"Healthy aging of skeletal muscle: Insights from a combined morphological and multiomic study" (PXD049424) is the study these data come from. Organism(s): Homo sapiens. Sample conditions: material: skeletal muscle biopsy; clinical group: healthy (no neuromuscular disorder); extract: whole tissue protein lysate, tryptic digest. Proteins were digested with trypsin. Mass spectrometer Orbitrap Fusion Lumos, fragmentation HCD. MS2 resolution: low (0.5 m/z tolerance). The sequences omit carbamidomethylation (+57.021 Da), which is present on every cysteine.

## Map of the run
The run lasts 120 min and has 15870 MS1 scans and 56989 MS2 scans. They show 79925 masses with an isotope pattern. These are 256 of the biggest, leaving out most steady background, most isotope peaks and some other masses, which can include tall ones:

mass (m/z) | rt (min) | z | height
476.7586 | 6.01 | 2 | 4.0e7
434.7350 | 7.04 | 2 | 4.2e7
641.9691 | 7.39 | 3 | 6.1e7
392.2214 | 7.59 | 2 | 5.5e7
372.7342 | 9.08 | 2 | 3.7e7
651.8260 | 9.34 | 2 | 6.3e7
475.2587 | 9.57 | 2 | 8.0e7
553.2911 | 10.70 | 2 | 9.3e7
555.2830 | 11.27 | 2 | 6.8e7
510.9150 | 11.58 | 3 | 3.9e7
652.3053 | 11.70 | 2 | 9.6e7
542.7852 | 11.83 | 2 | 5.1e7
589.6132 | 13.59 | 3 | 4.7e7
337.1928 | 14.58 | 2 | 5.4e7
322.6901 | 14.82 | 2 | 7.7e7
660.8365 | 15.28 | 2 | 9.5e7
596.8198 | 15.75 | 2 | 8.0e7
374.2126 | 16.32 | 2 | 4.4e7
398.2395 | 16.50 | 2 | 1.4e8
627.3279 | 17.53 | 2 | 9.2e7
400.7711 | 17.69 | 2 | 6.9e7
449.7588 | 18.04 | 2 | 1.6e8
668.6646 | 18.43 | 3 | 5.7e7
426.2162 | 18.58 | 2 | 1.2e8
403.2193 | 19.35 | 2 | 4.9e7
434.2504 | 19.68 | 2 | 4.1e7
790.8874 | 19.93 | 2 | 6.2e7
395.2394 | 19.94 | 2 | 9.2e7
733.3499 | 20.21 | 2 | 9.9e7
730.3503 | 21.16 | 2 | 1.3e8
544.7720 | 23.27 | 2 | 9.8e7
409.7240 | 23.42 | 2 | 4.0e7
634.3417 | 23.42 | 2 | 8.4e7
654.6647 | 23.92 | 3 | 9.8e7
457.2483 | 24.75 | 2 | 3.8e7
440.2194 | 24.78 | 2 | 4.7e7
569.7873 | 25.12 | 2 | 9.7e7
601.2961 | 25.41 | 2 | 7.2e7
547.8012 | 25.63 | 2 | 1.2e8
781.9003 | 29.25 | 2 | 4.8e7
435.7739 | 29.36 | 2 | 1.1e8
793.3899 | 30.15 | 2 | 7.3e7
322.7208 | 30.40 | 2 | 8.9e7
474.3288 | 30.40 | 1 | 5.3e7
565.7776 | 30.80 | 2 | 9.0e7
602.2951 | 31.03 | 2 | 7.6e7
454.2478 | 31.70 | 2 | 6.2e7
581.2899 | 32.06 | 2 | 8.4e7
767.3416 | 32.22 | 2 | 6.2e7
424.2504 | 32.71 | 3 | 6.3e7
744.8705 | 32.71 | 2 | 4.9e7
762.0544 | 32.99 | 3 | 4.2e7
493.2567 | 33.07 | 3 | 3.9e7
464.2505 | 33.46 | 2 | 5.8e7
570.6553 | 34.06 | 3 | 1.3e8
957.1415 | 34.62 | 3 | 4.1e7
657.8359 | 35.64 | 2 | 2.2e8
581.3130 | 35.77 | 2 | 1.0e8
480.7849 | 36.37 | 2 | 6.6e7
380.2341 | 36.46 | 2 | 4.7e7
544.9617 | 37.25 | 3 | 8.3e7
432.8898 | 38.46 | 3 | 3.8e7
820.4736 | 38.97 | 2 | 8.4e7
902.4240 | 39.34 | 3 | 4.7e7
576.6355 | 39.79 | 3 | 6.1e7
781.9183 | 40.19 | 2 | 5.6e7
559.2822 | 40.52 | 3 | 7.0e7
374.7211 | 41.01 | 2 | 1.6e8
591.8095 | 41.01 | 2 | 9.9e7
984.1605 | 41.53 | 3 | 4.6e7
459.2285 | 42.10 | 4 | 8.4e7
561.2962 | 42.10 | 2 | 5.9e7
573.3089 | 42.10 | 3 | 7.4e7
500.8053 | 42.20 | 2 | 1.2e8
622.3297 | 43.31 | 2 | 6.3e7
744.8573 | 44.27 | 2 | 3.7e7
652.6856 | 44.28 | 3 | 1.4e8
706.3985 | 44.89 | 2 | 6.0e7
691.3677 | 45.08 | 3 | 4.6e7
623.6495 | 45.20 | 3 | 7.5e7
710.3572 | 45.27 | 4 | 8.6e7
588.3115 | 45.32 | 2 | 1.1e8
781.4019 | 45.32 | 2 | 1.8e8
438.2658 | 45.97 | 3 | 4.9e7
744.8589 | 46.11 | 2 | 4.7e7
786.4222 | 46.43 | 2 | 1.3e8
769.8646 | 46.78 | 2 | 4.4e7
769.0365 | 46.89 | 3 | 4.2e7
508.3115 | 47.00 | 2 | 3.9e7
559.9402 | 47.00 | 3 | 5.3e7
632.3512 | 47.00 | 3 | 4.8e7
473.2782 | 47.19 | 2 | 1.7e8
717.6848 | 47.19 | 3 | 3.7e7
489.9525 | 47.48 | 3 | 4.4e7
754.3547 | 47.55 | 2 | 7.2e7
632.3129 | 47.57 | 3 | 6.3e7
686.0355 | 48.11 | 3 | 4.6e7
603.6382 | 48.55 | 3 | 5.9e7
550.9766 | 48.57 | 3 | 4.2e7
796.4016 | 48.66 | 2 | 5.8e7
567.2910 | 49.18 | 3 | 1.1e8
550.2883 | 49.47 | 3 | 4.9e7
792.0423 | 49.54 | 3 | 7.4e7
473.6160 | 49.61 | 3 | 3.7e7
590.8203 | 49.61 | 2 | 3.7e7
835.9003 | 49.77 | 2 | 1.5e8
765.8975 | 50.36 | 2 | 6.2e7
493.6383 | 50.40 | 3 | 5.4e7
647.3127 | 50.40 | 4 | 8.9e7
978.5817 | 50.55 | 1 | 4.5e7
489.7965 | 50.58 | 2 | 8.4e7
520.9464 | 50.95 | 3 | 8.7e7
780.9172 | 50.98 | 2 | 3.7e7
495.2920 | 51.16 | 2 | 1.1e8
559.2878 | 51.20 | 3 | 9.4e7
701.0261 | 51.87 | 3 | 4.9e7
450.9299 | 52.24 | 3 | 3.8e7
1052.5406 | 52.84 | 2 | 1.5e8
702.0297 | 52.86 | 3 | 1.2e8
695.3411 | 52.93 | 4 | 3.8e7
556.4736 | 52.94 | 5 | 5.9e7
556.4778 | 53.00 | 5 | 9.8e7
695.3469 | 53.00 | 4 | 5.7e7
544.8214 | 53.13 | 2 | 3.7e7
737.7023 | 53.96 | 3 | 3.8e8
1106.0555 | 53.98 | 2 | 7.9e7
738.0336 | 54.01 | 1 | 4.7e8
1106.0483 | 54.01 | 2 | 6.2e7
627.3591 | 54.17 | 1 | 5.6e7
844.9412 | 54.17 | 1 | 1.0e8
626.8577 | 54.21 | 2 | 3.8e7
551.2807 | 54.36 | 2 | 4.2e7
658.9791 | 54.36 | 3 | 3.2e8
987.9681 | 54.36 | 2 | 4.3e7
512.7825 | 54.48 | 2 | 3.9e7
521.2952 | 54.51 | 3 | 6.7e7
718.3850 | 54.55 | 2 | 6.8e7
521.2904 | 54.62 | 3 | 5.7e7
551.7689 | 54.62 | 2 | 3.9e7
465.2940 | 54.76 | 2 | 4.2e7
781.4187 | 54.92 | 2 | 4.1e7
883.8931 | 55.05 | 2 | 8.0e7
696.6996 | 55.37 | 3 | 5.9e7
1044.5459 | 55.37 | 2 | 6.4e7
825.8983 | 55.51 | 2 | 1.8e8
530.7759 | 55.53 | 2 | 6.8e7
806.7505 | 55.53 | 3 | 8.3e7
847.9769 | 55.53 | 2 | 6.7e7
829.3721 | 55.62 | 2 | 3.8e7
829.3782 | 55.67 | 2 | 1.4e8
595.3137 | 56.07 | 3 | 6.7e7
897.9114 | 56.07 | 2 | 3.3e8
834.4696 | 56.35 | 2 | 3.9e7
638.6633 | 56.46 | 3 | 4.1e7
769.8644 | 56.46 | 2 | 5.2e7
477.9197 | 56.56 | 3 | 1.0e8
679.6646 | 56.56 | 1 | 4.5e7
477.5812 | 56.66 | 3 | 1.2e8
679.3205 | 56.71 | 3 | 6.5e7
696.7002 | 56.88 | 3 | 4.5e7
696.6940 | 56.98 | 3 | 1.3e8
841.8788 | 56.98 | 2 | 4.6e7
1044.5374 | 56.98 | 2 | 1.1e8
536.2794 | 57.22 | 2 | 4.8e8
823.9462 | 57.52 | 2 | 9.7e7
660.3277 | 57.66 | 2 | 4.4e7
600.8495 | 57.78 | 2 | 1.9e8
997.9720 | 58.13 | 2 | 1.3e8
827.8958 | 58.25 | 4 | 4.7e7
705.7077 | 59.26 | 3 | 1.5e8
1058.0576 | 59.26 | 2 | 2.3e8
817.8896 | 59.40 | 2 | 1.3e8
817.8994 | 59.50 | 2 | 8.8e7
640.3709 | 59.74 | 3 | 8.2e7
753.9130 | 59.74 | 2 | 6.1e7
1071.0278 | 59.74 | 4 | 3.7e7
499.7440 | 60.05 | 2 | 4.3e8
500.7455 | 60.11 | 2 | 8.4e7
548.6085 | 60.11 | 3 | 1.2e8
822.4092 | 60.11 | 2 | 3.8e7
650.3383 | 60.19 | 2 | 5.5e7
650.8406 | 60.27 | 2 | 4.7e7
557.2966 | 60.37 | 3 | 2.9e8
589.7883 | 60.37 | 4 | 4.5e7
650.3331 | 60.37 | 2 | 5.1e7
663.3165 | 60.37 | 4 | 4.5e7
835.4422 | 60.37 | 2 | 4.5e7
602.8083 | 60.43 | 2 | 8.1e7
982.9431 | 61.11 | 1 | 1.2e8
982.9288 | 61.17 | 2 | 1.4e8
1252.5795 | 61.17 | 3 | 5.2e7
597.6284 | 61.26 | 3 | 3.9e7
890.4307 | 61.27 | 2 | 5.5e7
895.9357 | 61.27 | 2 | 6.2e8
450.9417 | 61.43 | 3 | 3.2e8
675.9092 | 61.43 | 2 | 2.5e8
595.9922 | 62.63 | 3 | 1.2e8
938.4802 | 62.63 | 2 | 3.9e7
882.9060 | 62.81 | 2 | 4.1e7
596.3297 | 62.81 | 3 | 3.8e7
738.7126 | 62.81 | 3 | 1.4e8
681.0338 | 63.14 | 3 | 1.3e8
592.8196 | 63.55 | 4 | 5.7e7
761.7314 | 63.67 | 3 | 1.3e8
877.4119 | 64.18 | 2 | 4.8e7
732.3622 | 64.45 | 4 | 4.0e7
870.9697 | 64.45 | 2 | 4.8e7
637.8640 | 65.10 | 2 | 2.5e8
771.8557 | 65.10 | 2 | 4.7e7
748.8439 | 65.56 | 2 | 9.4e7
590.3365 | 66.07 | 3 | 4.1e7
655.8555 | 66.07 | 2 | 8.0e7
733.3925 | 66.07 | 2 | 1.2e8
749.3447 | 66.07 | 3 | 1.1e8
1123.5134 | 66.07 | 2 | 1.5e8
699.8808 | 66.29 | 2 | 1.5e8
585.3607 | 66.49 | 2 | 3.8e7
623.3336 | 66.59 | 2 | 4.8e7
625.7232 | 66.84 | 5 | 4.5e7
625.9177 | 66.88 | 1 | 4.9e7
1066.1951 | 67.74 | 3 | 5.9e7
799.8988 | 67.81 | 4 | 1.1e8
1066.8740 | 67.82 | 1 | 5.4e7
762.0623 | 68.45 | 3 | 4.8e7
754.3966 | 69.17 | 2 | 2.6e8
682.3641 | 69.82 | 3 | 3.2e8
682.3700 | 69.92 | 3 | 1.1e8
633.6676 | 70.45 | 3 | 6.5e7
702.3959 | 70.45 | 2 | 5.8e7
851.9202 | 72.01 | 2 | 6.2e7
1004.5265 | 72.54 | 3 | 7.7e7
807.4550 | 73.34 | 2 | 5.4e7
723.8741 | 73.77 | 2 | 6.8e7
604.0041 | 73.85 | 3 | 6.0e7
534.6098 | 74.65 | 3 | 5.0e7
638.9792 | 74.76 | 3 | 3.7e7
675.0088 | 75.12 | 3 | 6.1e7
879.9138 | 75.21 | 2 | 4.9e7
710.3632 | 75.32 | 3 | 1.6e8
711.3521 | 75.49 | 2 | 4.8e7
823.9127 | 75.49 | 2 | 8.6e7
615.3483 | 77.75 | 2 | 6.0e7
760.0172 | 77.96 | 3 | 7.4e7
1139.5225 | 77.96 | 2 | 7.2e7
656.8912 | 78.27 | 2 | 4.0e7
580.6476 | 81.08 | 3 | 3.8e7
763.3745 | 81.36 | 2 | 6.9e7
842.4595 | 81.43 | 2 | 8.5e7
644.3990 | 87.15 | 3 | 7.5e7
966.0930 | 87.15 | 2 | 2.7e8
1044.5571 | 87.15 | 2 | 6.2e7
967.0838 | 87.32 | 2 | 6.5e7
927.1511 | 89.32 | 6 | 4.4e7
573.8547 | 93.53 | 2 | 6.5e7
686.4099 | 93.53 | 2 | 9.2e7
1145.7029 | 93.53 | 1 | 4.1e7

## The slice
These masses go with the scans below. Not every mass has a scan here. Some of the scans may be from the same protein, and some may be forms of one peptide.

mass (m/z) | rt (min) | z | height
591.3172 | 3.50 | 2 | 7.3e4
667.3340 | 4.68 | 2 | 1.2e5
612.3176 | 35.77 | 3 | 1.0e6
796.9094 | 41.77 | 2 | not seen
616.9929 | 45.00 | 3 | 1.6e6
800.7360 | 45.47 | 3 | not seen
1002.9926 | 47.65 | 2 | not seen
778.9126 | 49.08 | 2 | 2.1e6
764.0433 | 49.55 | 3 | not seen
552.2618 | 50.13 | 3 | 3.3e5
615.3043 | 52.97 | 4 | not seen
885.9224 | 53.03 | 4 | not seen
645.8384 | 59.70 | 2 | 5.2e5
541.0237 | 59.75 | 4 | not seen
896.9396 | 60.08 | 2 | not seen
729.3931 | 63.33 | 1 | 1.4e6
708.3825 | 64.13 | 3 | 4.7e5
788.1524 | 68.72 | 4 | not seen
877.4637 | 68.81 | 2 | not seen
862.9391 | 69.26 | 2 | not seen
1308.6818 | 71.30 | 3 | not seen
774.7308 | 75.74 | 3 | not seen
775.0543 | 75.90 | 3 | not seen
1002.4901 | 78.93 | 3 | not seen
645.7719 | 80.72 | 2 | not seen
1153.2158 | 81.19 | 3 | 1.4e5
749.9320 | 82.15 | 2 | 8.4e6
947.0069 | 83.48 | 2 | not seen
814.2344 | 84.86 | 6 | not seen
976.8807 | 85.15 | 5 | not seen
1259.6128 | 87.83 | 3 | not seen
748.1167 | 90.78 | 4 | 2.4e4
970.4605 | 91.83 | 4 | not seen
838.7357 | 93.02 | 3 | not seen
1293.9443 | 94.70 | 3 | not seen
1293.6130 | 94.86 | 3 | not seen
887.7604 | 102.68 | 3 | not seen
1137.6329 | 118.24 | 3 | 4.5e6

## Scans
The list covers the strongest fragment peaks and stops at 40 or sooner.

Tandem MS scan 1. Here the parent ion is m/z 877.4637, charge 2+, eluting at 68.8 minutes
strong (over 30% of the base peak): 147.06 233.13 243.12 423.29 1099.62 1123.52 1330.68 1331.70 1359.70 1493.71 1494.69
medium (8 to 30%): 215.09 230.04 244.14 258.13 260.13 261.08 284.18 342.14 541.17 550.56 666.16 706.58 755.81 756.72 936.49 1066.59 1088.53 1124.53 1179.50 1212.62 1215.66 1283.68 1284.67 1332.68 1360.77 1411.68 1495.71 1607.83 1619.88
Assigned peaks:
  147.06 y1+
  215.09 a2+
  243.12 b2+
  260.13 y2+
  342.14 b3+
  423.29 y3+
  541.17 b5+
  706.58 y11++
  755.81 y12++
  936.49 y7+
  1212.62 y9+
  1215.66 b10+
  1283.68 y10+
  1330.68 b11+
  1411.68 y11+
  1493.71 b12+
  1494.69 b12+ isotope
Candidate sequences:
- LEVQAFERIEDYIK at M+1 (high)
From: Calsequestrin-2 (CASQ2, O14958)

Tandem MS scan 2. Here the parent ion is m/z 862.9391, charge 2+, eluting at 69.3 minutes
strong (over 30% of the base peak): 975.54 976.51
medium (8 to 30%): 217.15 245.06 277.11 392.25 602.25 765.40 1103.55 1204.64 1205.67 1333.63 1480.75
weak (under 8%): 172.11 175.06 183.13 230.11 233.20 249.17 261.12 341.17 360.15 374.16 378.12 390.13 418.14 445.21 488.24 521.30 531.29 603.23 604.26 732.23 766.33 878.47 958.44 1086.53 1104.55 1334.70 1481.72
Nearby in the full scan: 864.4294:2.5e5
Assigned peaks:
  175.06 y1+
  217.15 a2+
  245.06 b2+
  374.16 b3-H2O+
  392.25 b3+
  418.14 y3+
  488.24 y8++
  521.30 b4+
  531.29 y4+
  602.25 y5+
  603.23 y5+ isotope
  604.26 b5-H2O+
  765.40 y6+
  766.33 y6+ isotope
  878.47 y7+
  958.44 y8-NH3+
  975.54 y8+
  976.51 y8+ isotope
  1086.53 y9-NH3+
  1103.55 y9+
  1104.55 y9+ isotope
  1204.64 y10+
  1205.67 y10+ isotope
  1333.63 y11+
  1334.70 y11+ isotope
  1480.75 y12+
  1481.72 y12+ isotope
Candidate sequences:
- MLFETQPLYAIQDR (high)
From: Xin actin-binding repeat-containing protein 2 (XIRP2, A4UGR9)

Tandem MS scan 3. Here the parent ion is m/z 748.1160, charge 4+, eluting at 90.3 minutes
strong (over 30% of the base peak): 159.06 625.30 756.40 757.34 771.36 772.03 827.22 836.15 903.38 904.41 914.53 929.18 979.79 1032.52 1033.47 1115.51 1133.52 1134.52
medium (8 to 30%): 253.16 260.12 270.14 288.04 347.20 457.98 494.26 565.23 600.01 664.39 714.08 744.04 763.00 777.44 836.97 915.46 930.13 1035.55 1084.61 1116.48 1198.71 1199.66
Assigned peaks:
  159.06 imm(W)
  253.16 b2-NH3+
  270.14 b2+
  347.20 y3+
  457.98 y8++
  494.26 y4+
  565.23 y5+
  600.01 y11++
  625.30 b5+
  664.39 y6+
  714.08 y13++
  756.40 b6+
  757.34 b6+ isotope
  771.36 y14++
  777.44 y7+
  836.15 y15++
  903.38 b7+
  904.41 b7+ isotope
  914.53 y8+
  915.46 y8+ isotope
  929.18 y16++
  979.79 y17++
  1032.52 b8+
  1033.47 b8+ isotope
  1084.61 y10+
  1115.51 b9-H2O+
  1133.52 b9+
  1134.52 b9+ isotope
  1198.71 y11+
  1199.66 y11+ isotope
Candidate sequences:
- LRPEEMFETWEDDLNGIHIVAFAEK (high)
From: Calsequestrin-2 (CASQ2, O14958)

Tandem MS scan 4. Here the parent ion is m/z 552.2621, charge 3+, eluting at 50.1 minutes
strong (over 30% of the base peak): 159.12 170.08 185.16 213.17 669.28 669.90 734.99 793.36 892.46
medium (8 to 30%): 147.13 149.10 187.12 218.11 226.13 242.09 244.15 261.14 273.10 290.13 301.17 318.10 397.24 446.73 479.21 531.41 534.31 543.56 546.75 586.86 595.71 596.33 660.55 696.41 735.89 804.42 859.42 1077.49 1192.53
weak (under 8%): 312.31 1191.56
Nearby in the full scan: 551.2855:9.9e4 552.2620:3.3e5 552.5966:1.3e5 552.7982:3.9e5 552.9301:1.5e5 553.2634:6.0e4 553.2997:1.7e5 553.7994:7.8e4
Assigned peaks:
  147.13 y1+
  159.12 imm(W)
  244.15 y2-NH3+
  261.14 y2+
  290.13 a2+
  318.10 b2+
  446.73 y11+++
  479.21 y4+
  531.41 b8++ or y9++
  586.86 y10-H2O++
  595.71 y10++
  660.55 y11-H2O++
  669.28 y11++
  734.99 y12++
  804.42 y7+
Candidate sequences:
- WMFETRPLDSMNK (high)
From: Xin actin-binding repeat-containing protein 2 (XIRP2, A4UGR9)

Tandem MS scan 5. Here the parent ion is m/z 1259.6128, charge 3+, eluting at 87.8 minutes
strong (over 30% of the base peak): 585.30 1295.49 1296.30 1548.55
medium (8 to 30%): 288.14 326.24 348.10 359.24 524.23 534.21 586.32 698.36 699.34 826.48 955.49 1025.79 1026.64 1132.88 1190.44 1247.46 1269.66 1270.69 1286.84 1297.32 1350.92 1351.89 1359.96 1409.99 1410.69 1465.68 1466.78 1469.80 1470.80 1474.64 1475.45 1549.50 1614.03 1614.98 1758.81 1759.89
Assigned peaks:
  348.10 b3-H2O+
  359.24 y3+
  524.23 a4+
  534.21 b4-H2O+
  585.30 y5+
  586.32 y5+ isotope
  698.36 y6+
  699.34 y6+ isotope
  826.48 y7+
  955.49 y8+
  1025.79 y19++
  1132.88 y21++
  1190.44 y22++
  1269.66 y11+
  1270.69 y11+ isotope
  1295.49 y24++
  1409.99 y26++
  1465.68 y27-NH3++ or y27-H2O++
  1469.80 y13+
  1470.80 y13+ isotope
  1474.64 y27++
  1758.81 y16+
  1759.89 y16+ isotope
Candidate sequences:
- YTTWMFETQPIDTLGAYSSDTVENAEKIPELAR (fairly high)
From: Xin actin-binding repeat-containing protein 2 (XIRP2, A4UGR9)

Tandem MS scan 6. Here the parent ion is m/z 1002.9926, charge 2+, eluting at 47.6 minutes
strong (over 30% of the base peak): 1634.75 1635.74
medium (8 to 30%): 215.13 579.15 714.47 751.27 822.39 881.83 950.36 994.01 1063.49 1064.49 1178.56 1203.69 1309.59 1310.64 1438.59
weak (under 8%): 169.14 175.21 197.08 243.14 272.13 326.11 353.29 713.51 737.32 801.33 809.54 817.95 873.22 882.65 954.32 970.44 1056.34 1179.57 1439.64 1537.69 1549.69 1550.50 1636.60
Assigned peaks:
  175.21 y1+
  215.13 a2+
  243.14 b2+
  353.29 b3-H2O+
  579.15 y5+
  751.27 y7+
  817.95 y15++
  822.39 y8+
  881.83 y16++
  950.36 y9+
  994.01 parent-H2O++
  1063.49 y10+
  1064.49 y10+ isotope
  1178.56 y11+
  1179.57 y11+ isotope
  1309.59 y12+
  1310.64 y12+ isotope
  1438.59 y13+
  1439.64 y13+ isotope
  1537.69 y14+
  1634.75 y15+
  1635.74 y15+ isotope
Candidate sequences:
- EIKPVEMDIQAGDVSSMR (high)
From: Xin actin-binding repeat-containing protein 2 (XIRP2, A4UGR9)

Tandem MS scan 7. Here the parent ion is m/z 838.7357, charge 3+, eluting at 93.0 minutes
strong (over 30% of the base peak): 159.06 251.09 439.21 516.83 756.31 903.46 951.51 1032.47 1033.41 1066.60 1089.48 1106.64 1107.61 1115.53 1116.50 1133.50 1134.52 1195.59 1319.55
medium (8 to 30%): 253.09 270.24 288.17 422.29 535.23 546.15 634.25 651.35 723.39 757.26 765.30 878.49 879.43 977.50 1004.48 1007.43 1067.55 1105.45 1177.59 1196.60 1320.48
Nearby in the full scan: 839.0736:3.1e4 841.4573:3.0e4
Compared with scan 3, this peptide measures about 475.25 Da lighter. The peaks in common include that scan's b2+, b6+, b7+, b8+ and b9+. Moved by the same mass: scan 3's y8+ to 439.21 (y4+ here), y11+ to 723.39 (y7+ here).
Assigned peaks:
  159.06 imm(W)
  253.09 b2-NH3+
  270.24 b2+
  439.21 y4+
  516.83 b8++
  651.35 b10-H2O++
  723.39 y7+
  756.31 b6+
  757.26 b6+ isotope
  903.46 b7+
  951.51 y9+
  1004.48 a8+
  1032.47 b8+
  1033.41 b8+ isotope
  1066.60 y10+
  1067.55 y10+ isotope
  1105.45 a9+
  1115.53 b9-H2O+
  1116.50 b9-H2O+ isotope
  1133.50 b9+
  1134.52 b9+ isotope
  1177.59 y11-H2O+
  1195.59 y11+
  1196.60 y11+ isotope
  1319.55 b10+
  1320.48 b10+ isotope
Candidate sequences:
- LRPEEMFETWEDDLNGIHIVA (high)
From: Calsequestrin-2 (CASQ2, O14958)

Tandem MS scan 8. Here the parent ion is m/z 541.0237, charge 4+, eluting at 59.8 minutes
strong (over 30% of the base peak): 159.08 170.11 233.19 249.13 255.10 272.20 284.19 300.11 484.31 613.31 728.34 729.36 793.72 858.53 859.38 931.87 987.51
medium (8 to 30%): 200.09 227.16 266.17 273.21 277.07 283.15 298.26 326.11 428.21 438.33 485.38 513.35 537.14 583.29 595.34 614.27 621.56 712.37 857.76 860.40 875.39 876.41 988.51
Assigned peaks:
  159.08 imm(W)
  266.17 y2-H2O+
  272.20 a2+
  283.15 b2-NH3+
  284.19 y2+
  300.11 b2+
  438.33 y7++
  484.31 y4+
  513.35 b8-H2O++
  595.34 y5-H2O+
  613.31 y5+
  614.27 y5+ isotope
  621.56 y15+++
  728.34 y6+
  729.36 y6+ isotope
  793.72 y13++
  857.76 y14++
  875.39 y7+
  931.87 y15++
Candidate sequences:
- WLFETRPIDQFDESIHK (high)
From: Xin actin-binding repeat-containing protein 2 (XIRP2, A4UGR9)

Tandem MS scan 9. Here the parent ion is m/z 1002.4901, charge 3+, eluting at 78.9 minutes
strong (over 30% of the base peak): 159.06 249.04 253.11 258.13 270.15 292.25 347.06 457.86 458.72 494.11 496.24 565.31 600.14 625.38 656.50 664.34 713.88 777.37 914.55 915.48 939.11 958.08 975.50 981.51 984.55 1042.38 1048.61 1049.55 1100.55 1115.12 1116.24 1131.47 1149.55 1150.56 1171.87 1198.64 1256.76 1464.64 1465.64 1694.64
Relative to scan 3, this peptide measures about 16.01 Da heavier. Recurring here: scan 3's y4+, y5+, y6+, y7+, y8+, y8++, y11+ and y13++. Moved by the same mass: scan 3's b8+ to 1048.61, b9+ to 1149.55.
Assigned peaks:
  159.06 imm(W)
  270.15 b2+
  347.06 y3+
  457.86 y8++
  494.11 y4+
  496.24 b4+
  565.31 y5+
  625.38 b5+
  656.50 y12++
  664.34 y6+
  713.88 y13++
  777.37 y7+
  914.55 y8+
  915.48 y8+ isotope
  1048.61 b8+
  1049.55 b8+ isotope
  1115.12 b18++
  1131.47 b9-H2O+
  1149.55 b9+
  1150.56 b9+ isotope
  1171.87 b19++
  1198.64 y11+
  1256.76 b21++
  1464.64 b11+
  1465.64 b11+ isotope
  1694.64 b13+
Candidate sequences:
- LRPEEM(+15.99)FETWEDDLNGIHIVAFAEK (fairly high)
From: Calsequestrin-2 (CASQ2, O14958)

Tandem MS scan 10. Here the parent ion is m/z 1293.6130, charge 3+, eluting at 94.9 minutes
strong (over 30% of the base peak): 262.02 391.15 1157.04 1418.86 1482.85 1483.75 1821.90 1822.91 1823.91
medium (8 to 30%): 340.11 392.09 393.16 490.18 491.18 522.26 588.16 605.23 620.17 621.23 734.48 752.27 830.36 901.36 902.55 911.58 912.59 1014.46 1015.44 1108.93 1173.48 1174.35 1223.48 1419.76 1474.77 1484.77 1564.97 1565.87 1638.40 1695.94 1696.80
Assigned peaks:
  262.02 b2+
  391.15 b3+
  392.09 b3+ isotope
  393.16 y3+
  490.18 b4+
  522.26 y4+
  588.16 b5-NH3+
  605.23 b5+
  734.48 y6+
  752.27 b6+
  911.58 y15++
  1108.93 y19++
  1173.48 y20++
  1482.85 y25++ or y12+
  1821.90 y15+
  1822.91 y15+ isotope
Candidate sequences:
- M(+15.99)NEVDFYEPFMDEPIAIPNKPYTEEELVEFVK (fairly high)
From: Calsequestrin-2 (CASQ2, O14958)

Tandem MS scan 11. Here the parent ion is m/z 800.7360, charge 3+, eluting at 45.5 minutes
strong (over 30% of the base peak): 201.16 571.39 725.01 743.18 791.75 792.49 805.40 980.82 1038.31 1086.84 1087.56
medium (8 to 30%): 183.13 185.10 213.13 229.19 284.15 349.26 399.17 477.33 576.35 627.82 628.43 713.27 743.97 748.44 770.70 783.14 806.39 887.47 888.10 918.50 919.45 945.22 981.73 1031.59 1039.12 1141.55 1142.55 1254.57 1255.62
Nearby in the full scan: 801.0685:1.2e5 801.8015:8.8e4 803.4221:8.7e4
Assigned peaks:
  201.16 a2+
  229.19 b2+
  349.26 y3+
  477.33 y4+
  576.35 y5+
  725.01 y20+++
  748.44 y7+
  805.40 y8+
  806.39 y8+ isotope
  887.47 y16++
  918.50 y9+
  919.45 y9+ isotope
  945.22 y17++
  980.82 y18++
  1031.59 y10+
  1038.31 y19++
  1086.84 y20++
Candidate sequences:
- EVPDADSLQREEIIGGDVQTTK (high)
From: Xin actin-binding repeat-containing protein 2 (XIRP2, A4UGR9)

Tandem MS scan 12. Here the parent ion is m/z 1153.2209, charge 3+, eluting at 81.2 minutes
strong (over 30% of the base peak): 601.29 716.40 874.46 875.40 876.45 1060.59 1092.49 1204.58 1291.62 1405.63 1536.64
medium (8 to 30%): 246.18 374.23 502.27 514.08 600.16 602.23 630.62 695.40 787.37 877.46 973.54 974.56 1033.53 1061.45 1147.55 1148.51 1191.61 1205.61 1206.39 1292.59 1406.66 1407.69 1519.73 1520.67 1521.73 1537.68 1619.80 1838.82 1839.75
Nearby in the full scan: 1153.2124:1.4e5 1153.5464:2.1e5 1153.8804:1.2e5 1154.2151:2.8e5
Assigned peaks:
  246.18 y2+
  374.23 y3+
  502.27 y4+
  600.16 b5+
  601.29 y5+
  602.23 y5+ isotope
  716.40 y6+
  787.37 y7+
  874.46 y8+
  875.40 y8+ isotope
  876.45 b7+ or y17++
  973.54 y9+
  974.56 y9+ isotope
  1060.59 y10+
  1061.45 y10+ isotope
  1092.49 b9+
  1147.55 y11+
  1148.51 y11+ isotope
  1191.61 b10+
  1204.58 y12+
  1205.61 y12+ isotope
  1291.62 y13+
  1405.63 y14+
  1406.66 y14+ isotope
  1519.73 y15-NH3+
  1520.67 b13+
  1521.73 b13+ isotope
  1536.64 y15+
  1537.68 y15+ isotope
  1619.80 b14+
  1838.82 y18+
  1839.75 y18+ isotope
Candidate sequences:
- NLEKDYISEVSEIVSSQMNSGSSVSADVQQAR (high)
From: Xin actin-binding repeat-containing protein 2 (XIRP2, A4UGR9)

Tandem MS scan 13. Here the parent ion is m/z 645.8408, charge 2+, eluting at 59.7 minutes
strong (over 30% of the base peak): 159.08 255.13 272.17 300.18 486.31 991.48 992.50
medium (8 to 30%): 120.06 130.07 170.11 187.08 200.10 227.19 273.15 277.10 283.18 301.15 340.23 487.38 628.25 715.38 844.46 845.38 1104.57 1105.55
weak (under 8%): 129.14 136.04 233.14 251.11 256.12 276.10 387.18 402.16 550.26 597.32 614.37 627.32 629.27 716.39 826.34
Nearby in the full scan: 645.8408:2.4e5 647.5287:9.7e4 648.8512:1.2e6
Assigned peaks:
  120.06 imm(F)
  129.14 y1-H2O+
  130.07 y1-NH3+
  272.17 a2+
  276.10 y2+
  283.18 b2-NH3+
  300.18 b2+
  486.31 y4+
  487.38 y4+ isotope
  597.32 y5-NH3+
  614.37 y5+
  715.38 y6+
  716.39 y6+ isotope
  826.34 y7-H2O+
  844.46 y7+
  845.38 y7+ isotope
  991.48 y8+
  992.50 y8+ isotope
  1104.57 y9+
  1105.55 y9+ isotope
Candidate sequences:
- WLFETQPLEK (high)
From: Xin actin-binding repeat-containing protein 2 (XIRP2, A4UGR9)

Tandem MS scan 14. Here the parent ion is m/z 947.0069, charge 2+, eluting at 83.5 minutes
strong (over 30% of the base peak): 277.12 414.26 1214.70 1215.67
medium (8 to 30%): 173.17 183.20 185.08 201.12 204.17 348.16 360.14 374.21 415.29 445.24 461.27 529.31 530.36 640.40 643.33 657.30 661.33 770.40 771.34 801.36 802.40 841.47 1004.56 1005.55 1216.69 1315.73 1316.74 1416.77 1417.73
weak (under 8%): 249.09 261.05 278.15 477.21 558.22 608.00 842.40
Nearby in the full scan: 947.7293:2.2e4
Assigned peaks:
  173.17 a2+
  183.20 b2-H2O+
  201.12 b2+
  204.17 y2+
  348.16 b3+
  414.26 y4+
  415.29 y4+ isotope
  477.21 b4+
  529.31 y5+
  608.00 y11++
  640.40 y6-NH3+
  657.30 y6+
  661.33 b6-H2O+
  770.40 y7+
  841.47 y8+
  842.40 y8+ isotope
  1004.56 y9+
  1005.55 y9+ isotope
  1214.70 y11+
  1215.67 y11+ isotope
  1315.73 y12+
  1416.77 y13+
  1417.73 y13+ isotope
Candidate sequences:
- SLFETTPLYAIQDPLGK (high)
From: Xin actin-binding repeat-containing protein 2 (XIRP2, A4UGR9)

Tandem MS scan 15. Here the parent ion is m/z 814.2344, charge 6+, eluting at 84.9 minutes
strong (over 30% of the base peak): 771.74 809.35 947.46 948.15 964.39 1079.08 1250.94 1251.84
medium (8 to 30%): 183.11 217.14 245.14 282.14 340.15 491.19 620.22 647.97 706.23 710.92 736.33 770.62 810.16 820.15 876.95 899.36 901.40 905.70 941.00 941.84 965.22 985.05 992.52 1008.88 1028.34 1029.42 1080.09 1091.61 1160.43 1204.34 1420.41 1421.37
Assigned peaks:
  706.23 y11++
  736.33 b6+
  770.62 y6+ or y12++
  820.15 y13++
  876.95 y21+++ or y14++
  899.36 b7+
  941.00 y15++
  947.46 y23+++
  985.05 y24+++
  1008.88 y25+++
  1028.34 b8+
  1029.42 b8+ isotope
  1079.08 y27+++
  1250.94 y20++
  1420.41 y23++
Candidate sequences:
- MNEVDFYEPFMDEPIAIPNKPYTEEELVEFVKEHQRPTLR (fairly high)
From: Calsequestrin-2 (CASQ2, O14958)

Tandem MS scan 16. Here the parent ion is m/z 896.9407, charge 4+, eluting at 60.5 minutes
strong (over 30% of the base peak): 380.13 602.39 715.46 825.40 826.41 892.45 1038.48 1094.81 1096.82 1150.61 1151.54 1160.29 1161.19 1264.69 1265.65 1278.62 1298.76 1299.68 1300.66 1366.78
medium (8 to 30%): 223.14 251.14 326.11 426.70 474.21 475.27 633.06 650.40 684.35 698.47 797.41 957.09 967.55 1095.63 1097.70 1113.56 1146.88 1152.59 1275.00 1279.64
Assigned peaks:
  426.70 y8++
  474.21 y5+
  602.39 y6+
  633.06 y12++
  698.47 y7-NH3+ or y13++
  715.46 y7+
  797.41 a6+
  825.40 b6+
  826.41 b6+ isotope
  957.09 b24+++ or y26-H2O+++
  967.55 y9+
  1094.81 b18++
  1096.82 y20++
  1113.56 b29+++
  1150.61 b9+
  1151.54 b9+ isotope
  1160.29 b19++
  1264.69 y12+
  1265.65 y12+ isotope
  1275.00 y23++
  1278.62 b10+
  1279.64 b10+ isotope
  1299.68 b22-H2O++
Candidate sequences:
- YRFETQPLDQISEESHNIMPSIDHIQGGNVK at M+2 (low)
- YRFETQPLDQISEESHN(+0.98)IMPSIDHIQGGNVK at M+1 (very low)
- YRFETQPLDQ(+0.98)ISEESHNIMPSIDHIQGGNVK at M+1 (very low)
- YRFETQ(+0.98)PLDQISEESHNIMPSIDHIQGGNVK at M+1 (very low)
From: Xin actin-binding repeat-containing protein 2 (XIRP2, A4UGR9)

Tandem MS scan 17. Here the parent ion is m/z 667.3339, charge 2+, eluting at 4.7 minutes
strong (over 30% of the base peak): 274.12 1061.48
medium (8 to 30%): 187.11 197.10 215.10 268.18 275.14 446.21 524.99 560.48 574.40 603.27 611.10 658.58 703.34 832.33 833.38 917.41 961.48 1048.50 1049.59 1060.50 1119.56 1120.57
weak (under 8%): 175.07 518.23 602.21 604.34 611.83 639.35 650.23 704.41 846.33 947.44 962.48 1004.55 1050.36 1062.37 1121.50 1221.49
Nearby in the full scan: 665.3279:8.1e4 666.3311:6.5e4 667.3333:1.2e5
Assigned peaks:
  175.07 y1+
  187.11 a2+
  197.10 b2-H2O+
  215.10 b2+
  268.18 b3-H2O+
  274.12 y2+
  446.21 y4+
  524.99 y9++
  560.48 y10++
  574.40 y5+
  603.27 a6+
  611.10 y11++
  658.58 parent-H2O++
  703.34 y6+
  704.41 y6+ isotope
  832.33 y7+
  917.41 a9+
  961.48 y8+
  962.48 y8+ isotope
  1048.50 y9+
  1060.50 b10+
  1119.56 y10+
  1120.57 y10+ isotope
Candidate sequences:
- ITASEEEKGDVR (high)
From: Xin actin-binding repeat-containing protein 2 (XIRP2, A4UGR9)

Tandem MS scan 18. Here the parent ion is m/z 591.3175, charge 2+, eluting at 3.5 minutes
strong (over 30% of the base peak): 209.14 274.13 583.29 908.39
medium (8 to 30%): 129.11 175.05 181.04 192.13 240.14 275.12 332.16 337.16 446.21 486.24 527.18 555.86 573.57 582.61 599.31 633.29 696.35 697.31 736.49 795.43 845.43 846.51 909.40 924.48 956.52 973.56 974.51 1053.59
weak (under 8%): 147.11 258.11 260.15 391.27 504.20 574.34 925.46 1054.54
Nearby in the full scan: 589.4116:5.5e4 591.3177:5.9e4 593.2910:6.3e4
Assigned peaks:
  175.05 y1+
  240.14 b2-H2O+
  258.11 b2+
  274.13 y2+
  446.21 y4+
  486.24 b4+
  504.20 b9++
  527.18 y9++
  582.61 parent-H2O++
  583.29 y5+
  599.31 b5+
  696.35 y6+
  697.31 y6+ isotope
  736.49 b6+
  795.43 y7+
  908.39 b8+
  909.40 b8+ isotope
  924.48 y8+
  925.46 y8+ isotope
  1053.59 y9+
  1054.54 y9+ isotope
Candidate sequences:
- KEEVIHGDVR (high)
From: Xin actin-binding repeat-containing protein 2 (XIRP2, A4UGR9)

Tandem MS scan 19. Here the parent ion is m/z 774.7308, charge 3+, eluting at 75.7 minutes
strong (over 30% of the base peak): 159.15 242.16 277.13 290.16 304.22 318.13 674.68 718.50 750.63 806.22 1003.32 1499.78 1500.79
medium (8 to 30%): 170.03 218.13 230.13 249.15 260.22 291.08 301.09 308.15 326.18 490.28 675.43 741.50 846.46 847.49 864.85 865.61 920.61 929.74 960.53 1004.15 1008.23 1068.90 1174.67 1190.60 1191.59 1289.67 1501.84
Assigned peaks:
  159.15 imm(W)
  242.16 y2-H2O+
  260.22 y2+
  290.16 a2+
  301.09 b2-NH3+
  318.13 b2+
  490.28 y4+
  718.50 y6+
  741.50 y13-H2O++
  750.63 y13++
  846.46 y7+
  847.49 y7+ isotope
  864.85 y15++
  920.61 y16-H2O++
  929.74 y16++
  960.53 y8+
  1003.32 y17++
  1068.90 y18++
  1174.67 y10+
  1289.67 y11+
  1499.78 y13+
  1500.79 y13+ isotope
Candidate sequences:
- WMFETQPLDTINKDITEIK (high)
From: Xin actin-binding repeat-containing protein 2 (XIRP2, A4UGR9)

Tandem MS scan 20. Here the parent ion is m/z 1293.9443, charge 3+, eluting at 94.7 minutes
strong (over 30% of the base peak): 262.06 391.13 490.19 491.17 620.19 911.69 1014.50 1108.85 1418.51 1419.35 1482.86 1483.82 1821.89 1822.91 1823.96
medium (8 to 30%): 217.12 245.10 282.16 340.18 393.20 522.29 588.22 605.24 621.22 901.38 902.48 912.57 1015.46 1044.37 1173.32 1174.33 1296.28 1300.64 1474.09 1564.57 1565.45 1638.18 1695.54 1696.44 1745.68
Assigned peaks:
  245.10 b2-NH3+
  262.06 b2+
  391.13 b3+
  393.20 y3+
  490.19 b4+
  522.29 y4+
  588.22 b5-NH3+
  605.24 b5+
  911.69 y15++
  1044.37 b8+
  1108.85 y19++
  1173.32 y20++
  1296.28 y22++
  1418.51 y24++
  1482.86 y25++ or y12+
  1638.18 y27++
  1695.54 y28++
  1821.89 y15+
  1822.91 y15+ isotope
Candidate sequences:
- M(+15.99)NEVDFYEPFMDEPIAIPNKPYTEEELVEFVK at M+1 (fairly high)
From: Calsequestrin-2 (CASQ2, O14958)

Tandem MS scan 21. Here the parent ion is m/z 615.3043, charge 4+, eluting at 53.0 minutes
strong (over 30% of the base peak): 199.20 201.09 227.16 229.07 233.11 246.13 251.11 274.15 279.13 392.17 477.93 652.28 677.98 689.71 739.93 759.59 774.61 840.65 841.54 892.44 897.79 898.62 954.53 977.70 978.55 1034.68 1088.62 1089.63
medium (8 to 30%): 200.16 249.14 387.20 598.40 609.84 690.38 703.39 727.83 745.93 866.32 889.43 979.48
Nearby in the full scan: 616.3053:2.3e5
Assigned peaks:
  251.11 a2+
  279.13 b2+
  392.17 b3+
  652.28 y16+++
  677.98 y12++
  727.83 y18+++
  759.59 y13++
  892.44 y8+
  897.79 y15++
  977.70 y16++
  1088.62 y10+
  1089.63 y10+ isotope
Candidate sequences:
- YDLLCLYYHEPVSSDKVTQK (fairly high)
From: Calsequestrin-2 (CASQ2, O14958)

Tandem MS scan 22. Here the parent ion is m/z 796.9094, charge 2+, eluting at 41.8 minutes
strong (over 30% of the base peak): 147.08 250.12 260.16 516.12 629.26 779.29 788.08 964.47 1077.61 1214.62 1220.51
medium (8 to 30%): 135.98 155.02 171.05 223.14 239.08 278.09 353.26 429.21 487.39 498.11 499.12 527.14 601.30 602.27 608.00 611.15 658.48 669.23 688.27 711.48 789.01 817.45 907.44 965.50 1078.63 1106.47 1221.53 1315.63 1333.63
Assigned peaks:
  135.98 imm(Y)
  147.08 y1+
  250.12 a2+
  260.16 y2+
  278.09 b2+
  487.39 y4+
  498.11 b4-H2O+
  516.12 b4+
  601.30 y5+
  608.00 y10++
  611.15 b5-H2O+ or b10++
  629.26 b5+
  658.48 y11++
  688.27 y6+
  788.08 parent-H2O++
  817.45 y7+
  964.47 y8+
  965.50 y8+ isotope
  1077.61 y9+
  1078.63 y9+ isotope
  1106.47 b9+
  1214.62 y10+
  1220.51 b10+
  1221.53 b10+ isotope
  1315.63 y11+
  1333.63 b11+
Candidate sequences:
- NYTHIFESNNLIK (high)
From: Xin actin-binding repeat-containing protein 2 (XIRP2, A4UGR9)

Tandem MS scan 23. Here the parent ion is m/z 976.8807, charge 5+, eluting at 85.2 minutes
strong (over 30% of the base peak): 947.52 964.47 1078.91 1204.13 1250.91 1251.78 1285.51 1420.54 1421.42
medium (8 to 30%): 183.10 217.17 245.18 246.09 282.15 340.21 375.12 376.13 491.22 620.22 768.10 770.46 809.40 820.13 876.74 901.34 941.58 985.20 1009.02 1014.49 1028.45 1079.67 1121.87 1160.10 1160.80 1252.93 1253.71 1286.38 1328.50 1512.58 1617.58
The same neutral mass as scan 15, at another charge and at about the same time. The peaks in common include scan 15's b8+, y13++, y20++, y23++, y23+++, y24+++ and y27+++.
Assigned peaks:
  246.09 b2+
  375.12 b3+
  770.46 y6+
  820.13 y13++
  876.74 y14++
  947.52 y23+++
  985.20 y24+++
  1028.45 b8+
  1078.91 y27+++
  1121.87 y28+++
  1160.10 y29+++
  1250.91 y20++
  1420.54 y23++
  1512.58 y25++
  1617.58 y27++
Candidate sequences:
- MNEVDFYEPFMDEPIAIPNKPYTEEELVEFVKEHQRPTLR (fairly high)
From: Calsequestrin-2 (CASQ2, O14958)

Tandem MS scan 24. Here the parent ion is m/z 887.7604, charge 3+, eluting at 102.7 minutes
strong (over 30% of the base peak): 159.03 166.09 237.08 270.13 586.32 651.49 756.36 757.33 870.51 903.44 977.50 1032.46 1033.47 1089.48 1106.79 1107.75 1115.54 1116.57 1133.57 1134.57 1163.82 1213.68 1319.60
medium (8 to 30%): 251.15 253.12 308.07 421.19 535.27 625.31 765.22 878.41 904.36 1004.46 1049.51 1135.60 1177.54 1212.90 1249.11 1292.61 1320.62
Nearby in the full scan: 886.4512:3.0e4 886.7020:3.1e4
Against scan 7, this peptide measures about 147.07 Da heavier. Shared peaks include scan 7's b2+, b7+, b8+, b9+ and b10+. Shifted by that mass: that scan's y4+ to 586.32 (y5+ here), y7+ to 870.51 (y8+ here), y10+ to 1213.68 (y11+ here).
Assigned peaks:
  159.03 imm(W)
  166.09 y1+
  237.08 y2+
  253.12 b2-NH3+
  270.13 b2+
  586.32 y5+
  625.31 b5+
  756.36 b6+ or y7+
  765.22 y13++
  870.51 y8+
  903.44 b7+
  904.36 b7+ isotope
  1004.46 a8+
  1032.46 b8+
  1033.47 b8+ isotope
  1106.79 b18++
  1115.54 b9-H2O+
  1116.57 b9-H2O+ isotope
  1133.57 b9+
  1134.57 b9+ isotope
  1163.82 b19++
  1212.90 b20++
  1213.68 y11+
  1319.60 b10+
  1320.62 b10+ isotope
Candidate sequences:
- LRPEEMFETWEDDLNGIHIVAF (high)
From: Calsequestrin-2 (CASQ2, O14958)

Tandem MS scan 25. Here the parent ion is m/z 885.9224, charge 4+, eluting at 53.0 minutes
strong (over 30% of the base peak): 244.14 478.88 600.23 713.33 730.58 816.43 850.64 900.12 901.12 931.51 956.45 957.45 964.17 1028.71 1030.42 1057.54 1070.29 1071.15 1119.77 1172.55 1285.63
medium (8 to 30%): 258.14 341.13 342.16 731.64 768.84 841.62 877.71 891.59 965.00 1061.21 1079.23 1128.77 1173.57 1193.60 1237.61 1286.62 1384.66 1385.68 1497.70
Assigned peaks:
  244.14 y2+
  478.88 y8++
  713.33 y6-NH3+
  768.84 b13++
  850.64 b14++
  900.12 b15++
  956.45 y8+
  957.45 y8+ isotope
  964.17 b16++
  1028.71 b17++
  1057.54 y9+
  1079.23 b18++
  1119.77 b19-H2O++
  1128.77 b19++
  1172.55 y10+
  1173.57 y10+ isotope
  1285.63 y11+
  1286.62 y11+ isotope
  1384.66 y12+
  1385.68 y12+ isotope
Candidate sequences:
- HTEEVNQASQFHQYVQETVIDTPEDEEIPK (fairly high)
From: Xin actin-binding repeat-containing protein 2 (XIRP2, A4UGR9)

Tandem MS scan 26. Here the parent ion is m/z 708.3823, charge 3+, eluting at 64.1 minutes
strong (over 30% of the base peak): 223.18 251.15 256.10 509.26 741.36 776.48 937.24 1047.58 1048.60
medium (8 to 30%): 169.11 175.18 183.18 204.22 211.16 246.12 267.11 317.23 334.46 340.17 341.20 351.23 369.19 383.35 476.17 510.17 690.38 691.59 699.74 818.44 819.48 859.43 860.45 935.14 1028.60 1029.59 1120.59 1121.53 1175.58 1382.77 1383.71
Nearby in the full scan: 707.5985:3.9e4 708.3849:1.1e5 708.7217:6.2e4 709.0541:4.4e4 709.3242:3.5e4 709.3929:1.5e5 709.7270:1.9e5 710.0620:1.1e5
Assigned peaks:
  204.22 y2+
  223.18 a2+
  251.15 b2+
  317.23 y3+
  476.17 b8++
  509.26 b4-H2O+
  741.36 b6+
  859.43 y8+
  937.24 y17++
  1382.77 y13+
  1383.71 y13+ isotope
Candidate sequences:
- HLFETLPIEALKDSPDIGK (fairly high)
From: Xin actin-binding repeat-containing protein 2 (XIRP2, A4UGR9)

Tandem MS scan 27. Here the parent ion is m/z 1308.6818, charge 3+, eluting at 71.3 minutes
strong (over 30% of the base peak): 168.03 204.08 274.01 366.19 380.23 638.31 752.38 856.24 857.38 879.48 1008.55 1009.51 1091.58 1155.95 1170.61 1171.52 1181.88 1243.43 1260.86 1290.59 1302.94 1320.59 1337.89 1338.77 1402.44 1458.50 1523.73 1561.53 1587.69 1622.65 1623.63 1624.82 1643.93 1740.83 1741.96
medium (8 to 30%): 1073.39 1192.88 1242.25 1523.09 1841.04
Assigned peaks:
  380.23 b3+
  638.31 b5+
  856.24 y8+
  879.48 b7+
  1008.55 b8+
  1009.51 b8+ isotope
  1155.95 b19++
  1170.61 y11+
  1171.52 y11+ isotope
  1181.88 y21++
  1320.59 b11+
  1337.89 y24++
  1458.50 y26++
  1523.09 y27++
  1561.53 b13+
  1740.83 y16+
  1741.96 y16+ isotope
Candidate sequences:
- LHEEEIQELQAQIQEQHVQIDVDVSKPDLTAALR at M+1 (medium)
- LHEEEIQELQAQIQEQHVQ(+0.98)IDVDVSKPDLTAALR (very low)
From: Vimentin (VIM, P08670), if the peptide is right

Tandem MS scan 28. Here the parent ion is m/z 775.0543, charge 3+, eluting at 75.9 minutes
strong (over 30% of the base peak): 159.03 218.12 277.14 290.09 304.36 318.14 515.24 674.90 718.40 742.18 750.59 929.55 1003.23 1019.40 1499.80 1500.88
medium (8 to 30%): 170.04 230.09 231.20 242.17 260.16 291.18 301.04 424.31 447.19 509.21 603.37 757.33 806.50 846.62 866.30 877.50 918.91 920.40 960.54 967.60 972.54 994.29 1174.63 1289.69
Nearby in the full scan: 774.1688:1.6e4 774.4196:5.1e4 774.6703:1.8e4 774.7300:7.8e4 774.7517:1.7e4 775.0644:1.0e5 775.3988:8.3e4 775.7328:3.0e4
Assigned peaks:
  159.03 imm(W)
  242.17 y2-H2O+
  260.16 y2+
  290.09 a2+
  318.14 b2+
  447.19 b3-H2O+
  603.37 y5+
  718.40 y6+
  750.59 y13++
  846.62 y7+
  960.54 y8+
  1003.23 y17++
  1174.63 y10+
  1289.69 y11+
  1499.80 y13+
  1500.88 y13+ isotope
Candidate sequences:
- WMFETQ(+0.98)PLDTINKDITEIK (low)
- WMFETQPLDTINKDITEIK at M+1 (low)
From: Xin actin-binding repeat-containing protein 2 (XIRP2, A4UGR9)

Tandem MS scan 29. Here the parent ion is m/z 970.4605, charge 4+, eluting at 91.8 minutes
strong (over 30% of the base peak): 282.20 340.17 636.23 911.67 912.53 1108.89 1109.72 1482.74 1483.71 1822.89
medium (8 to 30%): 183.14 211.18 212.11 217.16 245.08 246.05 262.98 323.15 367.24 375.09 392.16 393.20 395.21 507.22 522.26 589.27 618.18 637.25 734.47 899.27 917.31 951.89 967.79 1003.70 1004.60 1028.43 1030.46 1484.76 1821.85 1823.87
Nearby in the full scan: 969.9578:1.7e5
Same neutral mass as scan 10, at another charge, but 3 min earlier. A modification may sit on another residue here, which would move the fragments between the two sites. Shared peaks include that scan's y3+, y4+, y6+, y15+, y15++ and y19++.
Assigned peaks:
  246.05 b2+ or y2+
  375.09 b3+
  393.20 y3+
  522.26 y4+
  589.27 b5+
  734.47 y6+
  899.27 b7+
  911.67 y15++
  967.79 y16++
  1003.70 y17++
  1028.43 b8+
  1108.89 y19++
  1482.74 y12+
  1483.71 y12+ isotope
  1821.85 y15+
  1822.89 y15+ isotope
Candidate sequences:
- MNEVDFYEPFM(+15.99)DEPIAIPNKPYTEEELVEFVK (fairly high)
From: Calsequestrin-2 (CASQ2, O14958)

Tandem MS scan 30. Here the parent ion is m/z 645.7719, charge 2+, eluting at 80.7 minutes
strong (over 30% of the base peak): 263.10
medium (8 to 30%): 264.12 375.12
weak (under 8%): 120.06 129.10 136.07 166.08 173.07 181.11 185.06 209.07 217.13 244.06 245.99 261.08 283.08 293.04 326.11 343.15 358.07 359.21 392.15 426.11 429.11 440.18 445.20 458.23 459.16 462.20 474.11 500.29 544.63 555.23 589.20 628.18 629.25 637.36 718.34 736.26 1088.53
Assigned peaks:
  120.06 imm(F)
  136.07 imm(Y)
  166.08 y1+
  245.99 b2+
  263.10 y2+
  358.07 b3-NH3+
  375.12 b3+
  392.15 y3+
  474.11 b4+
  555.23 y4+
  589.20 b5+
  718.34 b6-H2O+
  736.26 b6+
Candidate sequences:
- MNEVDFYEPF (high)
From: Calsequestrin-2 (CASQ2, O14958)

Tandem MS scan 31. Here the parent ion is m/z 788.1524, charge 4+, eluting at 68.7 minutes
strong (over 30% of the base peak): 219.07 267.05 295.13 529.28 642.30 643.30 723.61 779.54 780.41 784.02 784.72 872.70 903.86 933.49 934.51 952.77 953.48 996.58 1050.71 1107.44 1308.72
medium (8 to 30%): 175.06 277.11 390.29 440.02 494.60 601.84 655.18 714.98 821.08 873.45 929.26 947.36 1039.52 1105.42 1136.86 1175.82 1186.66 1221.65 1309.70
Assigned peaks:
  175.06 y1+
  267.05 a2+
  277.11 b2-H2O+
  295.13 b2+
  390.29 y6++
  440.02 y7++
  529.28 y4+
  642.30 y5+
  643.30 y5+ isotope
  655.18 y11++ or b5-NH3+
  723.61 y12++
  779.54 y6+
  872.70 y15++
  903.86 y23+++
  929.26 y16++
  952.77 y24+++
  996.58 y25+++
  1050.71 y18++
  1107.44 y19++
  1136.86 b19++
  1175.82 y20++
  1221.65 y10+
  1308.72 y11+
  1309.70 y11+ isotope
Candidate sequences:
- YMFETQHLDQLGQLHSVDEVHLLQLR (high)
From: Xin actin-binding repeat-containing protein 2 (XIRP2, A4UGR9)

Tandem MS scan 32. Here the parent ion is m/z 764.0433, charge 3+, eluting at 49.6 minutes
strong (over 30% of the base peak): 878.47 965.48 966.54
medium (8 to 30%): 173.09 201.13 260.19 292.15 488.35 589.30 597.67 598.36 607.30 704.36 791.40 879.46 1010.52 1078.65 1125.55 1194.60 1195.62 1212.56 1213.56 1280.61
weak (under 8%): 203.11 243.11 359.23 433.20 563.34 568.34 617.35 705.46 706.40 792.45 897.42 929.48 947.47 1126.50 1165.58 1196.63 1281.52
Assigned peaks:
  243.11 y2-NH3+
  260.19 y2+
  292.15 b2+
  359.23 y3+
  488.35 y4+
  563.34 b9++
  568.34 b4+
  617.35 y5+
  704.36 y6+
  705.46 y6+ isotope
  791.40 y7+
  878.47 y8+
  879.46 y8+ isotope
  897.42 b7+
  947.47 y9-H2O+
  965.48 y9+
  1010.52 b8+
  1078.65 y10+
  1125.55 b9+
  1126.50 b9+ isotope
  1165.58 y11+
  1194.60 b10-H2O+
  1195.62 b10-H2O+ isotope
  1212.56 b10+
  1213.56 b10+ isotope
  1280.61 y12+
  1281.52 y12+ isotope
Candidate sequences:
- YKFENQSLDSISSSSEEVLK (high)
From: Xin actin-binding repeat-containing protein 2 (XIRP2, A4UGR9)

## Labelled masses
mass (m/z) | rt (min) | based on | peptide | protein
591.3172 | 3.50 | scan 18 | KEEVIHGDVR | XIRP2
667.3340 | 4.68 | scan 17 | ITASEEEKGDVR | XIRP2
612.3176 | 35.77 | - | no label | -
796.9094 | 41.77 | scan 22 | NYTHIFESNNLIK | XIRP2
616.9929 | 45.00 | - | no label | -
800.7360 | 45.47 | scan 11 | EVPDADSLQREEIIGGDVQTTK | XIRP2
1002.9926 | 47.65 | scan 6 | EIKPVEMDIQAGDVSSMR | XIRP2
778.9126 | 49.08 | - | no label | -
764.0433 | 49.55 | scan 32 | YKFENQSLDSISSSSEEVLK | XIRP2
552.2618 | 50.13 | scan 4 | WMFETRPLDSMNK | XIRP2
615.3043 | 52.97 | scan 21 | YDLLCLYYHEPVSSDKVTQK | CASQ2
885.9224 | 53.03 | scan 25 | HTEEVNQASQFHQYVQETVIDTPEDEEIPK | XIRP2
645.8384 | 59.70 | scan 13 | WLFETQPLEK | XIRP2
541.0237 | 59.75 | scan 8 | WLFETRPIDQFDESIHK | XIRP2
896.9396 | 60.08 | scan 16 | YRFETQPLDQISEESHNIMPSIDHIQGGNVK at M+2 (uncertain) | XIRP2
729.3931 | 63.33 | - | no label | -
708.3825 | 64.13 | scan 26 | HLFETLPIEALKDSPDIGK | XIRP2
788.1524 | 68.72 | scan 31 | YMFETQHLDQLGQLHSVDEVHLLQLR | XIRP2
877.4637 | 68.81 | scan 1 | LEVQAFERIEDYIK at M+1 | CASQ2
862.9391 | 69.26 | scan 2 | MLFETQPLYAIQDR | XIRP2
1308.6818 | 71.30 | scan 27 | LHEEEIQELQAQIQEQHVQIDVDVSKPDLTAALR at M+1 (uncertain) | VIM, if the peptide is right
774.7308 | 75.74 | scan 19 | WMFETQPLDTINKDITEIK | XIRP2
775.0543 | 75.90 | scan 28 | WMFETQ(+0.98)PLDTINKDITEIK (uncertain) | XIRP2
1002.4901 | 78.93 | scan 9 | LRPEEM(+15.99)FETWEDDLNGIHIVAFAEK | CASQ2
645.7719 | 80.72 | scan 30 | MNEVDFYEPF | CASQ2
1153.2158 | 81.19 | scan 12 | NLEKDYISEVSEIVSSQMNSGSSVSADVQQAR | XIRP2
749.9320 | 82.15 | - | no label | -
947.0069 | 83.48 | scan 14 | SLFETTPLYAIQDPLGK | XIRP2
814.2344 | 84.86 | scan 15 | MNEVDFYEPFMDEPIAIPNKPYTEEELVEFVKEHQRPTLR | CASQ2
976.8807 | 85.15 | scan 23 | MNEVDFYEPFMDEPIAIPNKPYTEEELVEFVKEHQRPTLR | CASQ2
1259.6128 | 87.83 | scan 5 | YTTWMFETQPIDTLGAYSSDTVENAEKIPELAR | XIRP2
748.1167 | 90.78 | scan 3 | LRPEEMFETWEDDLNGIHIVAFAEK | CASQ2
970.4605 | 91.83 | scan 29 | MNEVDFYEPFM(+15.99)DEPIAIPNKPYTEEELVEFVK | CASQ2
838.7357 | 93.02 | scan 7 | LRPEEMFETWEDDLNGIHIVA | CASQ2
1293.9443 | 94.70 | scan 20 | M(+15.99)NEVDFYEPFMDEPIAIPNKPYTEEELVEFVK at M+1 | CASQ2
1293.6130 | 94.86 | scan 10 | M(+15.99)NEVDFYEPFMDEPIAIPNKPYTEEELVEFVK | CASQ2
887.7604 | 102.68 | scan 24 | LRPEEMFETWEDDLNGIHIVAF | CASQ2
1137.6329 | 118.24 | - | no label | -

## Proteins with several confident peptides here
- Scans 1, 3, 7, 9, 10, 15, 20, 21, 23, 24, 29 and 30: 8 peptides of Calsequestrin-2 (CASQ2, O14958). These scans cover residues 49-68, 153-166, 211-250 and 252-276 of its 399 residues.
- Scans 2, 4, 5, 6, 8, 11, 12, 13, 14, 16, 17, 18, 19, 22, 25, 26, 28, 31 and 32: 18 peptides of Xin actin-binding repeat-containing protein 2 (XIRP2, A4UGR9). These scans cover residues 155-184, 337-368, 441-473, 481-493, 519-544, 597-615, 635-644, 680-720, 724-735, 772-784, 806-822, 844-860, 1009-1046, 1139-1152, 1164-1173 and 1214-1244 of its 3374 residues.